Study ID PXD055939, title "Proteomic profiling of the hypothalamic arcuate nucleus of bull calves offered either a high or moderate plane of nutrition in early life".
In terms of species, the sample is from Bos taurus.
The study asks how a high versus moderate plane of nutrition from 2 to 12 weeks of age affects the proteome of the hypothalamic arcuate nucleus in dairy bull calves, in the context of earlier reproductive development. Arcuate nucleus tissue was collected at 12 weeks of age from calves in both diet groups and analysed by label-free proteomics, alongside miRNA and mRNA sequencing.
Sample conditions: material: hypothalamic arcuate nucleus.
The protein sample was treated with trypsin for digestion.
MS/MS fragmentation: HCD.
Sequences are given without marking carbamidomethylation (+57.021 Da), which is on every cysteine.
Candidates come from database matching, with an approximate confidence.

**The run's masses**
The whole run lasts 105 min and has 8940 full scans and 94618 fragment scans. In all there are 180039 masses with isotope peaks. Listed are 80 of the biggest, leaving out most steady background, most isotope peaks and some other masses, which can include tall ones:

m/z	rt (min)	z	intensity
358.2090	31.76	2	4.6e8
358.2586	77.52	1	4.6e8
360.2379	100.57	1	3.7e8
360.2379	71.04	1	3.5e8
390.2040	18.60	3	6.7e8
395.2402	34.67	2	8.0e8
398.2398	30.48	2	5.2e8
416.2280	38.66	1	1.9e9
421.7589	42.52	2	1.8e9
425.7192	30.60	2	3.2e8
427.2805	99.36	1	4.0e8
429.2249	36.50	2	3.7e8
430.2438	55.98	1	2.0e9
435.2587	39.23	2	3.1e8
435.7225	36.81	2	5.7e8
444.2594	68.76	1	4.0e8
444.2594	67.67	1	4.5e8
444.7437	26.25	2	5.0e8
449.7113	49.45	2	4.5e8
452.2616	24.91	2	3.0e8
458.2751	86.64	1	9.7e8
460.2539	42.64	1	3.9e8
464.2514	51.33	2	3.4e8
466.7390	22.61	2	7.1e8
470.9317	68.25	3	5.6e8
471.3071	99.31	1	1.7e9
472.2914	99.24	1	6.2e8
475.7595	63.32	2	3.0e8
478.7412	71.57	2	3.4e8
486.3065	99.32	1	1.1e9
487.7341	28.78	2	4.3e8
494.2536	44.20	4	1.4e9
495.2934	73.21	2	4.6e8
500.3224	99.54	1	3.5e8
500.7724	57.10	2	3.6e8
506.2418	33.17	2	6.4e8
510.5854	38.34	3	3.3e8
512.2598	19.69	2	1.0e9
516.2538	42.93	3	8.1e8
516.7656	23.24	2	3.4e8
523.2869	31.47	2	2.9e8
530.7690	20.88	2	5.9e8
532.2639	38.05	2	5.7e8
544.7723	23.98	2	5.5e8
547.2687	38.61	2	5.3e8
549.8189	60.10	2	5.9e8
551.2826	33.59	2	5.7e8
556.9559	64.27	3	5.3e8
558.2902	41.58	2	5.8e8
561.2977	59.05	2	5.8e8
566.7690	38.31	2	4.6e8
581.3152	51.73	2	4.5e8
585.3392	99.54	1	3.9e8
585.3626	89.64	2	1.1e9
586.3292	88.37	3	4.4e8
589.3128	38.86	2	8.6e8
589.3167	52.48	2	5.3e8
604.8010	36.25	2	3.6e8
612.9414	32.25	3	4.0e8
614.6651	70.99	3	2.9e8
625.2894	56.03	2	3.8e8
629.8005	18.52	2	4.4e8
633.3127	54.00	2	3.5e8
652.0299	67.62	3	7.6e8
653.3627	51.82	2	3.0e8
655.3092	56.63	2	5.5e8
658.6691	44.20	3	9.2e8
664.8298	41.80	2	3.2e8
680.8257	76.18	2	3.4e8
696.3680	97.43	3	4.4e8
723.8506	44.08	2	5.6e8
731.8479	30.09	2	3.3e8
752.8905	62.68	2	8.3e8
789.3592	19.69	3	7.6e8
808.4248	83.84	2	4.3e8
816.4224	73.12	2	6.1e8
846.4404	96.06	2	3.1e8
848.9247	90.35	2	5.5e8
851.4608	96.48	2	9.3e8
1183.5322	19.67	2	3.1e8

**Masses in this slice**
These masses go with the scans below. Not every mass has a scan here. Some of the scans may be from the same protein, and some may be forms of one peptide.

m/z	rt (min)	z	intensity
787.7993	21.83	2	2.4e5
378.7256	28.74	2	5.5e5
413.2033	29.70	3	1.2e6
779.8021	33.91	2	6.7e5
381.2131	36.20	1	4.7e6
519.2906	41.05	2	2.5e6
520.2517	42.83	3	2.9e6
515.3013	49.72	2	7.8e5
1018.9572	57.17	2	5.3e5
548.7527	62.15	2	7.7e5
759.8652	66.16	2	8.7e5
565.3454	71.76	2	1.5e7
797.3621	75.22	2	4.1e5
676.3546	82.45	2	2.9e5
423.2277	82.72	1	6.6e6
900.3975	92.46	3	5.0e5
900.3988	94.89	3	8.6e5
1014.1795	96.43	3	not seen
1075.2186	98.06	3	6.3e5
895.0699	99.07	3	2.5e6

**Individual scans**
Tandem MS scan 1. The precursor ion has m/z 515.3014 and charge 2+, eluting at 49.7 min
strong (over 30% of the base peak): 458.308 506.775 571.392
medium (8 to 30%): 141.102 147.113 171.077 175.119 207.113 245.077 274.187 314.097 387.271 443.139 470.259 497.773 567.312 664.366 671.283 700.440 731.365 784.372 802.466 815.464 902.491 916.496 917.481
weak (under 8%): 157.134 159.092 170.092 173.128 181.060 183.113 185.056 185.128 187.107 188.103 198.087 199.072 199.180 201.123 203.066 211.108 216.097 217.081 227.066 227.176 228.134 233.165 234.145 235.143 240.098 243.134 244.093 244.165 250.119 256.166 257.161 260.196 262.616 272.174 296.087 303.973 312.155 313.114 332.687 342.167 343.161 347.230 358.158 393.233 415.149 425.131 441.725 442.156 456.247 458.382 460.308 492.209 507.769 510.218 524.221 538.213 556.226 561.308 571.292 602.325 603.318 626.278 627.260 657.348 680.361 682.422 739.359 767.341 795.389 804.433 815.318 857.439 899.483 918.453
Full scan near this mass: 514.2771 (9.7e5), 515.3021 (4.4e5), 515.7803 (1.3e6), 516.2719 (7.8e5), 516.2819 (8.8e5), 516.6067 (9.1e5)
First choice: INNDLLISK
Chance of being right: 90%
From: Major facilitator superfamily domain containing 6 (MFSD6, A0A3Q1LNG3)
Marked peaks: 147.113 y1, 211.108 b2-NH3, 228.134 b2, 234.145 y2, 347.230 y3, 460.308 y4, 802.466 y7, 899.483 y8-NH3, 916.496 y8
Apparently also in the isolation window: QSDELALVR [z=2] - 175.119 y1, 216.097 b2, 274.187 y2, 387.271 y3, 458.308 y4, 571.392 y5, 700.440 y6, 815.464 y7, 902.491 y8

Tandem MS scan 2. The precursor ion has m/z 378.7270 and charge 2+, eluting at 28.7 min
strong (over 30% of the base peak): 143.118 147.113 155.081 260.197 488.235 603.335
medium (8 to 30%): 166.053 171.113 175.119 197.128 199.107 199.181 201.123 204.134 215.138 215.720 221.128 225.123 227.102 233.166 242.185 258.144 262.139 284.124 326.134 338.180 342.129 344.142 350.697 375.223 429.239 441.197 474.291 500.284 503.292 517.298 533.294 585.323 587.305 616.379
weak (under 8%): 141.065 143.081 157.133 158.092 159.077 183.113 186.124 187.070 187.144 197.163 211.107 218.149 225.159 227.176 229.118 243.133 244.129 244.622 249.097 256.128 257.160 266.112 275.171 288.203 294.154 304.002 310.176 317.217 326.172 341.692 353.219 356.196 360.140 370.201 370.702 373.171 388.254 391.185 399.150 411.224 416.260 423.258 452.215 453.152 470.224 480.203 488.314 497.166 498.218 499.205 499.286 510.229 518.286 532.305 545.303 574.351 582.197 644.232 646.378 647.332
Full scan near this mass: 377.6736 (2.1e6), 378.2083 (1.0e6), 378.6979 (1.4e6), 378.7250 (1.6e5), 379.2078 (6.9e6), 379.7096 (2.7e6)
First choice: unidentified

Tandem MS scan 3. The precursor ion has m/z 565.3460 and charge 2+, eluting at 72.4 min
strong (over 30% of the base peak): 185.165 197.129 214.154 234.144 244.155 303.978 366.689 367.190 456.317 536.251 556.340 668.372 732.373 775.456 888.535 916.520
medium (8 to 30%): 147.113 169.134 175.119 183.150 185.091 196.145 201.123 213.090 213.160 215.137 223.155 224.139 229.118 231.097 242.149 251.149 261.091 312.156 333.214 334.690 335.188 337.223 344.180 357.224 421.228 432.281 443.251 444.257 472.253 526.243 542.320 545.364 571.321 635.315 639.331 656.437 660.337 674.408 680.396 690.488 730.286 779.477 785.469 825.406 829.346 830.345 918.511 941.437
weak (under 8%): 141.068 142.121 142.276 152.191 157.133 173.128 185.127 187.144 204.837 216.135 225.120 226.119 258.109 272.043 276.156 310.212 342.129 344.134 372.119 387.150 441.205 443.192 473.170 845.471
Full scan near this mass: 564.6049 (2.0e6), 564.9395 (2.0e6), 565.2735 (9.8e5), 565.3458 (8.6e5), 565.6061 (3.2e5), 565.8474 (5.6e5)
First choice: QLITELVVSK
Chance of being right: 99%
From: Synapsin-2 (SYN2, A0AAA9SUQ0)
Marked peaks: 147.113 y1, 214.154 a2, 216.135 y2-H2O, 224.139 b2-H2O, 225.120 b2-NH3, 234.144 y2, 242.149 b2, 333.214 y3, 337.223 b3-H2O, 344.180 internal-ITE, 432.281 y4, 443.251 internal-TELV, 545.364 y5, 556.340 p-H2O 2+, 674.408 y6, 680.396 b6-H2O, 775.456 y7, 779.477 b7-H2O, 888.535 y8

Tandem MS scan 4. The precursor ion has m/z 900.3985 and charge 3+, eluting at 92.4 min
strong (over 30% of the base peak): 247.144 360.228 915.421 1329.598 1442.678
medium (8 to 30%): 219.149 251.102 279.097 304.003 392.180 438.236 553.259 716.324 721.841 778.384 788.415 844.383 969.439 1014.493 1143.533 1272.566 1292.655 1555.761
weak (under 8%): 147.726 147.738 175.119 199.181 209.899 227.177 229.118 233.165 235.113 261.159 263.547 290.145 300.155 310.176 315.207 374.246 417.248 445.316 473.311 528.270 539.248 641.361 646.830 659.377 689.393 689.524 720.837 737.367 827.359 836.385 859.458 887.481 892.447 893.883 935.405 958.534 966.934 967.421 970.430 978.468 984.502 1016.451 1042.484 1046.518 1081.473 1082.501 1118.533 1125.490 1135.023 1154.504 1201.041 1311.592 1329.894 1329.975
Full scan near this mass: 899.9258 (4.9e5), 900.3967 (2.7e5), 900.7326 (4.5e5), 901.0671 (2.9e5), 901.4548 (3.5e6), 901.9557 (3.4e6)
First choice: DYIFEVMDCSM(ox)PLIGEHQVEDR
Chance of being right: 45%
Competing matches: DYIFEVM(ox)DCSMPLIGEHQVEDR (confidence 45%)
From: Synapsin-2 (SYN2, A0AAA9SUQ0)
Marked peaks, taking the likeliest candidate: 175.119 y1, 251.102 a2, 279.097 b2, 290.145 y2, 392.180 b3, 539.248 b4, 646.830 y11 2+, 969.439 y8, 1016.451 y17 2+, 1154.504 y19 2+, 1292.655 y11

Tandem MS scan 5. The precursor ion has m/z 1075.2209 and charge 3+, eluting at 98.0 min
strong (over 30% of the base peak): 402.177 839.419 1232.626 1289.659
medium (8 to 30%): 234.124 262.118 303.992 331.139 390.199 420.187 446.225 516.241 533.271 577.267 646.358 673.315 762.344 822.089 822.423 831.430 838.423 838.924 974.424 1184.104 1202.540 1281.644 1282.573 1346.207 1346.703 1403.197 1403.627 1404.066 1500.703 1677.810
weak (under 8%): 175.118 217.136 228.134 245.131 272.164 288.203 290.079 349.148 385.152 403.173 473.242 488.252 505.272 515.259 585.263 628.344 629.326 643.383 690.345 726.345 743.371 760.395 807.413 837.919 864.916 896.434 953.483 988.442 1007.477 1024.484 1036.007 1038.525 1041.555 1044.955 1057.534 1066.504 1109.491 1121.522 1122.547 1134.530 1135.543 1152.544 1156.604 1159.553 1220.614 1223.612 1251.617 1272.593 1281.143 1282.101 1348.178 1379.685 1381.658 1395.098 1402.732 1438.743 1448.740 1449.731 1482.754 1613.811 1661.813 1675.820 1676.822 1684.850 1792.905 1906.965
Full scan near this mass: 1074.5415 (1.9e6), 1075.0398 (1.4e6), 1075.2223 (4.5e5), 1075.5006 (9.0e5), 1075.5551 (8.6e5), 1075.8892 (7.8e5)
First choice: NFSAIINPPQACILAIGASEDRLVPADNEK
Chance of being right: 90%
From: Dihydrolipoyllysine-residue acetyltransferase component of pyruvate dehydrogenase complex (DLAT, P11180)
Marked peaks: 228.134 internal-IN, 234.124 a2, 262.118 b2, 331.139 b3-H2O, 349.148 b3, 390.199 y3, 402.177 b4-H2O, 420.187 b4, 505.272 a5, 515.259 b5-H2O, 516.241 b5-NH3, 533.271 b5, 628.344 b6-H2O, 629.326 b6-NH3, 646.358 b6, 673.315 y6, 743.371 b7-NH3, 760.395 b7, 807.413 y15 2+, 1041.555 y9, 1156.604 y10, 1184.104 y22 2+, 1223.612 y23-H2O 2+, 1232.626 y23 2+, 1281.143 y24-NH3 2+, 1281.644 y24-NH3 2+ 13C, 1289.659 y24 2+, 1346.207 y25 2+, 1346.703 y25 2+ 13C, 1402.732 y26 2+, 1500.703 y14, 1613.811 y15, 1684.850 y16

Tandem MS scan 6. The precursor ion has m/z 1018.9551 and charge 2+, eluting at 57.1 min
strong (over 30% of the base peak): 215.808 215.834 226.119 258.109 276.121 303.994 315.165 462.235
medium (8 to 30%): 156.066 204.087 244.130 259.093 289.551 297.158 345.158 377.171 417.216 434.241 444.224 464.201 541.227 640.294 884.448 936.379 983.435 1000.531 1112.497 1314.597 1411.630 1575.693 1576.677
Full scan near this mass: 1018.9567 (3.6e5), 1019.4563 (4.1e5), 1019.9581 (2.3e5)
First choice: GSVAFPAENEVQNTESTQE
Chance of being right: 90%
From: Pro-MCH (PMCH, A1Z2Z3)
Marked peaks: 226.119 b3-H2O, 244.130 b3, 258.109 y2-H2O, 259.093 y2-NH3, 276.121 y2, 297.158 b4-H2O, 315.165 b4, 377.171 y3, 434.241 a5, 444.224 b5-H2O, 462.235 b5, 464.201 y4, 541.227 internal-PAENE, 640.294 internal-PAENEV, 936.379 y8, 1575.693 y14

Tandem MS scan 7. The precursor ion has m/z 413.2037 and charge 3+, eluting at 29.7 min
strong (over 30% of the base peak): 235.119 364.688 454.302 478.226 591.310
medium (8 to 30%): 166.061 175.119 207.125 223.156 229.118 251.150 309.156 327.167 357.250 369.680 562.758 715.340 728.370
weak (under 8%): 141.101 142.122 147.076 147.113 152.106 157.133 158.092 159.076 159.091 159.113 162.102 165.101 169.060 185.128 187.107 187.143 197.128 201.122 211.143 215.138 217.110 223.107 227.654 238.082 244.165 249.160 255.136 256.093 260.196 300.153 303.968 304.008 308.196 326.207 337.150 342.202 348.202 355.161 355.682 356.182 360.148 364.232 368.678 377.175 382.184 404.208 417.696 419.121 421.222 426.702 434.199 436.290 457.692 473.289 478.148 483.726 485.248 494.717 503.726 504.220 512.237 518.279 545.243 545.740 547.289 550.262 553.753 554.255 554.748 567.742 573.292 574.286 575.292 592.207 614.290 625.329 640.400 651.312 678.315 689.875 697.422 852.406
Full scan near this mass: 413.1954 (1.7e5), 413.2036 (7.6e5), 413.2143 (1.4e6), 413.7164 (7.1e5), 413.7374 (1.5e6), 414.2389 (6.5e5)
First choice: LTGNHTEFYR
Chance of being right: 90%
From: Mitochondrial inner membrane protein OXA1L (OXA1L, Q3SYV3)
Marked peaks: 158.092 y1-NH3, 175.119 y1, 187.143 a2, 197.128 b2-H2O, 215.138 b2, 244.165 a3, 377.175 b7 2+, 417.696 y6-H2O 2+, 426.702 y6 2+, 483.726 y7 2+, 485.248 y3, 503.726 y8-NH3 2+, 512.237 y8 2+, 553.753 y9-H2O 2+, 554.255 y9-NH3 2+, 562.758 y9 2+, 614.290 y4, 715.340 y5, 852.406 y6
Apparently also in the isolation window: EGSVPPLK [z=2] - 147.113 y1, 260.196 y2, 357.250 y3, 454.302 y4, 640.400 y6, 697.422 y7

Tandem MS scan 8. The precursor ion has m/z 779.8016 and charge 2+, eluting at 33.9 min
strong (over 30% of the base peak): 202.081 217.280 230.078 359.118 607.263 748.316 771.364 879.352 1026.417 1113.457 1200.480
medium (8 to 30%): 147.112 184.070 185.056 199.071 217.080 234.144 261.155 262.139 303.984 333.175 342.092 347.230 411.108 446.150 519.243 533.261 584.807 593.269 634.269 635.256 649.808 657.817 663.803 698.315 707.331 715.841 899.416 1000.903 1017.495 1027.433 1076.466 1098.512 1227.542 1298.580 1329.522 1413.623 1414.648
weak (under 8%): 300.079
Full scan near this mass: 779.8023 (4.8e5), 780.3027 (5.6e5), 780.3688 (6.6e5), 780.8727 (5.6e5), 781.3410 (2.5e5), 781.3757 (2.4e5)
First choice: NDESSFMNDEENK
Chance of being right: 99%
From: Pro-MCH (PMCH, A1Z2Z3)
Marked peaks: 147.112 y1, 199.071 internal-ES-H2O, 202.081 a2, 217.080 internal-ES, 230.078 b2, 261.155 y2, 342.092 b3-NH3, 359.118 b3, 446.150 b4, 519.243 y4, 634.269 y5, 748.316 y6, 879.352 y7, 1026.417 y8, 1113.457 y9, 1200.480 y10, 1329.522 y11

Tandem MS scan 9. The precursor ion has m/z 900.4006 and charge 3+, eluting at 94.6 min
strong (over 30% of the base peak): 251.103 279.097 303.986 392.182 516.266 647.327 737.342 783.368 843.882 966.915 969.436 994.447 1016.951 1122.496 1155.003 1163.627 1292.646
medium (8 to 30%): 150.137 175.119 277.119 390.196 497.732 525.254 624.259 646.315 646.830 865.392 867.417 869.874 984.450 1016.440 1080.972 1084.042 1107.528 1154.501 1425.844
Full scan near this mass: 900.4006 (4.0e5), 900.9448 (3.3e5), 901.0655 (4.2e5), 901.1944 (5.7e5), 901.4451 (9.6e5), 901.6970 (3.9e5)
First choice: DYIFEVMDCSM(ox)PLIGEHQVEDR
Chance of being right: 90%
Competing matches: DYIFEVM(ox)DCSMPLIGEHQVEDR (confidence 5%)
From: Synapsin-2 (SYN2, A0AAA9SUQ0)
Marked peaks, taking the likeliest candidate: 175.119 y1, 251.103 a2, 277.119 internal-FE, 279.097 b2, 392.182 b3, 646.315 y5, 646.830 y11 2+, 647.327 y11 2+ 13C, 783.368 y6, 843.882 y14 2+, 966.915 y16 2+, 969.436 y8, 984.450 y17-CH4SO 2+, 1016.440 y17 2+, 1016.951 y17 2+ 13C, 1080.972 y18 2+, 1122.496 y19-CH4SO 2+, 1154.501 y19 2+, 1155.003 y19 2+ 13C, 1292.646 y11

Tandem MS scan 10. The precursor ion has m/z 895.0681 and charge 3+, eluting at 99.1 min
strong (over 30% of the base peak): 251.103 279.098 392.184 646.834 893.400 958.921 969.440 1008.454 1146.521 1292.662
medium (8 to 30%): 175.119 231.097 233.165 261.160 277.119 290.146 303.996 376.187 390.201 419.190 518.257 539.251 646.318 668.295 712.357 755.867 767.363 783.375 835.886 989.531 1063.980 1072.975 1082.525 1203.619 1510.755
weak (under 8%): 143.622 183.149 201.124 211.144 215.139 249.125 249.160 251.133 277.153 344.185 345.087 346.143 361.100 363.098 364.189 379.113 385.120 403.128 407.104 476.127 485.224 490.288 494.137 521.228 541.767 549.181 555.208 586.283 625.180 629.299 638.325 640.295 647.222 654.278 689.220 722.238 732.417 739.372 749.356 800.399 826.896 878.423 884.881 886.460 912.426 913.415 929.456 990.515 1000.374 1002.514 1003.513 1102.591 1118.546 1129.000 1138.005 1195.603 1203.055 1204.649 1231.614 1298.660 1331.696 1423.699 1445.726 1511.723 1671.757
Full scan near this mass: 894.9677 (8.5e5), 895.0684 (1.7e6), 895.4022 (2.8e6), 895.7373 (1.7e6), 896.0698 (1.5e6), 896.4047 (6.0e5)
Compared with scan 9, this peptide measures about 16.00 Da lighter. The peaks in common include scan 9's b2, b3, y1, y5, y6, y8, y11 and y11 2+. Moved by the same mass, divided by the ion's charge: scan 9's y14 2+ to 835.886, y16 2+ to 958.921, y17 2+ to 1008.454, y18 2+ to 1072.975, y19 2+ to 1146.521.
First choice: DYIFEVMDCSMPLIGEHQVEDR
Chance of being right: 99%
From: Synapsin-2 (SYN2, A0AAA9SUQ0)
Marked peaks: 175.119 y1, 183.149 internal-PL-CO, 211.144 internal-PL, 233.165 internal-IF-CO, 249.125 internal-FE-CO, 249.160 internal-YI-CO, 251.103 a2, 261.160 internal-IF, 277.119 internal-FE, 277.153 internal-YI, 279.098 b2, 290.146 y2, 345.087 internal-DCS-H2O, 346.143 internal-VMD, 361.100 internal-CSM-H2O, 363.098 internal-DCS, 364.189 a3, 376.187 internal-FEV, 379.113 internal-CSM, 390.201 internal-IFE, 392.184 b3, 407.104 internal-MDC, 419.190 y3, 485.224 y8 2+, 494.137 internal-MDCS, 518.257 y4, 539.251 b4, 541.767 y9 2+, 638.325 y11-NH3 2+, 640.295 a5, 646.318 y5, 646.834 y11 2+, 668.295 b5, 712.357 y12 2+, 739.372 a6, 749.356 b6-H2O, 755.867 y13 2+, 767.363 b6, 783.375 y6, 835.886 y14 2+, 884.881 y15-NH3 2+, 893.400 y15 2+, 912.426 y7, 958.921 y16 2+, 969.440 y8, 1008.454 y17 2+, 1063.980 y18-H2O 2+, 1072.975 y18 2+, 1082.525 y9, 1138.005 y19-NH3 2+, 1146.521 y19 2+, 1195.603 y10, 1203.055 y20 2+, 1292.662 y11, 1423.699 y12

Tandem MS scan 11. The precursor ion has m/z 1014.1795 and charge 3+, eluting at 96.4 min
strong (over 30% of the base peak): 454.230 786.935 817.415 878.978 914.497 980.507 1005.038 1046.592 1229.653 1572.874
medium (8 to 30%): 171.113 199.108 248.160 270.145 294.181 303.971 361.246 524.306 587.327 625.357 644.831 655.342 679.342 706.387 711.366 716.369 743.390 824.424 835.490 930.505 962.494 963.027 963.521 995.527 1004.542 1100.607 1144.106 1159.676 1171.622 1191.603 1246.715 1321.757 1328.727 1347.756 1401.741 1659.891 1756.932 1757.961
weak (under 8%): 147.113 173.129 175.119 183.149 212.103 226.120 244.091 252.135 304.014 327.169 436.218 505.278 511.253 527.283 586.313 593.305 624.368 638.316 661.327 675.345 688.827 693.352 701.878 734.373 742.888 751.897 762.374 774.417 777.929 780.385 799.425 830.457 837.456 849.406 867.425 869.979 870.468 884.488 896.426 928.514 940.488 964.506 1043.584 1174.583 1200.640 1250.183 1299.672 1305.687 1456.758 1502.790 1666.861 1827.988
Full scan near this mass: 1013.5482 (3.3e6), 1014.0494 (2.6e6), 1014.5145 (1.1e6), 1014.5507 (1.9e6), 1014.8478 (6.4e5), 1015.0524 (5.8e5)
First choice: ALQDQVSLQSADAQEQVEGLLTENNALR
Chance of being right: 90%
From: GRIP1 associated protein 1 (GRIPAP1, E1BPP9)
Marked peaks: 175.119 y1, 587.327 y5, 638.316 b6-NH3, 655.342 b6, 716.369 y6, 817.415 y7, 837.456 b8-H2O, 930.505 y8, 1043.584 y9, 1100.607 y10, 1229.653 y11, 1328.727 y12, 1456.758 y13
Apparently also in the isolation window: TPAPSPQTSLPNPITYLTK [z=2] - 147.113 y1, 199.108 b2, 248.160 y2, 270.145 b3, 361.246 y3, 454.230 b5, 524.306 y4, 625.357 y5, 679.342 b7, 780.385 b8, 835.490 y7, 867.425 b9, 980.507 b10, 1046.592 y9, 1159.676 y10, 1191.603 b12, 1347.756 y12, 1401.741 b14, 1502.790 b15, 1572.874 y14, 1659.891 y15, 1827.988 y17

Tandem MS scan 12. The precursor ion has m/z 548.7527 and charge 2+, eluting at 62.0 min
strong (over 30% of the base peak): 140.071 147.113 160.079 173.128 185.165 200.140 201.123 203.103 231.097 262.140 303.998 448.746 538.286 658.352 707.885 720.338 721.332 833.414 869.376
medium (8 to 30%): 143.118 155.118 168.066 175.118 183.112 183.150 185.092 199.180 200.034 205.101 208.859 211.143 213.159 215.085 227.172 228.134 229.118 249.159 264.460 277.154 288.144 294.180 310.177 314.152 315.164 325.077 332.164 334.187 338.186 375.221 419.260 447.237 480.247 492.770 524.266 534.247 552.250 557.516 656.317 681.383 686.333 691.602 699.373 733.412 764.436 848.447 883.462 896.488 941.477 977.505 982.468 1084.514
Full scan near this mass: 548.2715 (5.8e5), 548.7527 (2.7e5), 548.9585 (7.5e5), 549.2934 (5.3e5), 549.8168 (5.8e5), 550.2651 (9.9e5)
First choice: NLDDDMVFK
Chance of being right: 90%
From: Pro-MCH (PMCH, A1Z2Z3)
Marked peaks: 147.113 y1, 200.140 a2, 228.134 b2, 277.154 y2-NH3, 294.180 y2, 315.164 a3, 869.376 y7, 982.468 y8

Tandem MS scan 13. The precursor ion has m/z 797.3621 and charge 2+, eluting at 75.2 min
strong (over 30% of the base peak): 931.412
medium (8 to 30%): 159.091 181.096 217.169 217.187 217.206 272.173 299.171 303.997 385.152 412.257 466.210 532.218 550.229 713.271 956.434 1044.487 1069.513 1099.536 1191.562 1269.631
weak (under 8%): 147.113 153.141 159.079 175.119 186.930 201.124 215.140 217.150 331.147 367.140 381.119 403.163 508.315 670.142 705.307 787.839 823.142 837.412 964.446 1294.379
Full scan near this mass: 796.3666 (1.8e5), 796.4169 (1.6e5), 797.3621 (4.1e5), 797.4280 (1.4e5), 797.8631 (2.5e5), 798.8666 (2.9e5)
First choice: ESWFLPEEEANSR
Chance of being right: 90%
From: G protein-coupled receptor associated sorting protein 2 (GPRASP2, G3N0A1)
Marked peaks: 159.091 Imm-W, 175.119 y1, 385.152 b3-H2O, 403.163 b3, 466.210 y8 2+, 532.218 b4-H2O, 550.229 b4, 705.307 y6, 931.412 y8, 1044.487 y9, 1191.562 y10
Apparently also in the isolation window: NALLLLPEDQQDPK [z=2] - 147.113 y1, 299.171 b3, 412.257 b4, 956.434 y8, 1069.513 y9

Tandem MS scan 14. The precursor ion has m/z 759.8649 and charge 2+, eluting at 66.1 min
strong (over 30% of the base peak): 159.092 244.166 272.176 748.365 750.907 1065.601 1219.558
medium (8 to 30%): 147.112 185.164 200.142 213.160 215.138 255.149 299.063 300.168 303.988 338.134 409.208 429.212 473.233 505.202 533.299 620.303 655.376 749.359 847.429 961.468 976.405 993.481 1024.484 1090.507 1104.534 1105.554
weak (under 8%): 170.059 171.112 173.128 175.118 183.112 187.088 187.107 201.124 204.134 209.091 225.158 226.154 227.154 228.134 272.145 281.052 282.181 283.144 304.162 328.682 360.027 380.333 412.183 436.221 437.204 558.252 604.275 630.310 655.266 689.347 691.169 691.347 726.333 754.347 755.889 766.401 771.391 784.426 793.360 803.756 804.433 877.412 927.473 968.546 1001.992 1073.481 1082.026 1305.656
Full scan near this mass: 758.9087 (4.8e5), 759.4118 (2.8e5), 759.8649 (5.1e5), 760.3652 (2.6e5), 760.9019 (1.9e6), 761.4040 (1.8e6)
First choice: WIEENVGAFGGDPK
Chance of being right: 99%
From: Carboxylesterase type B domain-containing protein (LOC100300059, A0AAA9TBA1)
Marked peaks: 147.112 y1, 159.092 Imm-W, 226.154 y2-H2O, 228.134 internal-VGA, 244.166 y2, 272.176 a2, 300.168 b2, 429.212 b3, 473.233 y5, 558.252 b4, 620.303 y6, 655.266 b5-NH3, 691.347 y7, 748.365 y8, 754.347 b6-NH3, 847.429 y9, 961.468 y10, 1073.481 y11-NH3, 1090.507 y11, 1219.558 y12

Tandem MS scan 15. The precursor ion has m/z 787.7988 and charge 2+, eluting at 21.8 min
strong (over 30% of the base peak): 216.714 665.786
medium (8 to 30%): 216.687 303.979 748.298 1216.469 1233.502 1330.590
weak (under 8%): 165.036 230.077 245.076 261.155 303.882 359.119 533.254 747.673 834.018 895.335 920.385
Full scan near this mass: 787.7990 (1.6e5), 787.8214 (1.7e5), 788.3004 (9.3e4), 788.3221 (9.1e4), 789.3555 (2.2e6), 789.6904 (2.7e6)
Against scan 8, the neutral mass is about 15.99 Da heavier. Recurring here: that scan's b2, b3 and y2. Shifted by that mass: that scan's y7 to 895.335, y10 to 1216.469.
First choice: NDESSFM(ox)NDEENK
Chance of being right: 90%
From: Pro-MCH (PMCH, A1Z2Z3)
Marked peaks: 230.077 b2, 261.155 y2, 359.119 b3, 748.298 y6, 895.335 y7, 1216.469 y10

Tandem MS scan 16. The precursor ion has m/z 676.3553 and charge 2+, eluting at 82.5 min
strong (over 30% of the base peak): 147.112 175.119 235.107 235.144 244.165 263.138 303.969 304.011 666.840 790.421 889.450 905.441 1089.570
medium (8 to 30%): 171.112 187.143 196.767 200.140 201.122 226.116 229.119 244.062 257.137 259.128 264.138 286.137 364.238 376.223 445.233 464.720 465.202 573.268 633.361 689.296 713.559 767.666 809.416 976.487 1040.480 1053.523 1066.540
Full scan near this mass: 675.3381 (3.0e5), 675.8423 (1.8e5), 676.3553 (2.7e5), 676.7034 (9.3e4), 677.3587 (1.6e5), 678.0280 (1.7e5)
First choice: YVLADPFNGISR
Chance of being right: 90%
From: Major facilitator superfamily domain containing 6 (MFSD6, A0A3Q1LNG3)
Marked peaks: 175.119 y1, 235.144 a2, 263.138 b2, 376.223 b3, 790.421 y7, 905.441 y8, 976.487 y9, 1089.570 y10

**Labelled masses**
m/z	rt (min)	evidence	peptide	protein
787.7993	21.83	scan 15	NDESSFM(ox)NDEENK	PMCH
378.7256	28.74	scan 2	unknown	-
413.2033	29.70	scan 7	LTGNHTEFYR	OXA1L
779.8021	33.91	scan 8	NDESSFMNDEENK	PMCH
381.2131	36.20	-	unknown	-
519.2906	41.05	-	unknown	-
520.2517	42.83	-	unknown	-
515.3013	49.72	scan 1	INNDLLISK	MFSD6
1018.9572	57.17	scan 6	GSVAFPAENEVQNTESTQE	PMCH
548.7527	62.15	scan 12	NLDDDMVFK	PMCH
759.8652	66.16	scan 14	WIEENVGAFGGDPK	Carboxylesterase type B domain-containing protein (A0AAA9TBA1)
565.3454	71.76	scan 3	QLITELVVSK	SYN2
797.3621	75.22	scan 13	ESWFLPEEEANSR	GPRASP2
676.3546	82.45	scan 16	YVLADPFNGISR	MFSD6
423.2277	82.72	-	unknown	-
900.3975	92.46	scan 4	DYIFEVMDCSM(ox)PLIGEHQVEDR (site uncertain)	SYN2
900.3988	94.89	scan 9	DYIFEVMDCSM(ox)PLIGEHQVEDR (site uncertain)	SYN2
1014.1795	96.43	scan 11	ALQDQVSLQSADAQEQVEGLLTENNALR	GRIPAP1
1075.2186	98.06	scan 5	NFSAIINPPQACILAIGASEDRLVPADNEK	DLAT
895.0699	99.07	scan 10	DYIFEVMDCSMPLIGEHQVEDR	SYN2

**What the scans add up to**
- Scans 1 and 16: 2 peptides of Major facilitator superfamily domain containing 6 (MFSD6, A0A3Q1LNG3). These scans cover residues 21-32 and 65-73 of its 799 residues.
- Scans 3, 4, 9 and 10: 2 peptides of Synapsin-2 (SYN2, A0AAA9SUQ0). These scans cover residues 385-416 of its 587 residues.
- Scans 6, 8, 12 and 15: 3 peptides of Pro-MCH (PMCH, A1Z2Z3). These scans cover residues 32-40, 68-80 and 110-128 of its 165 residues.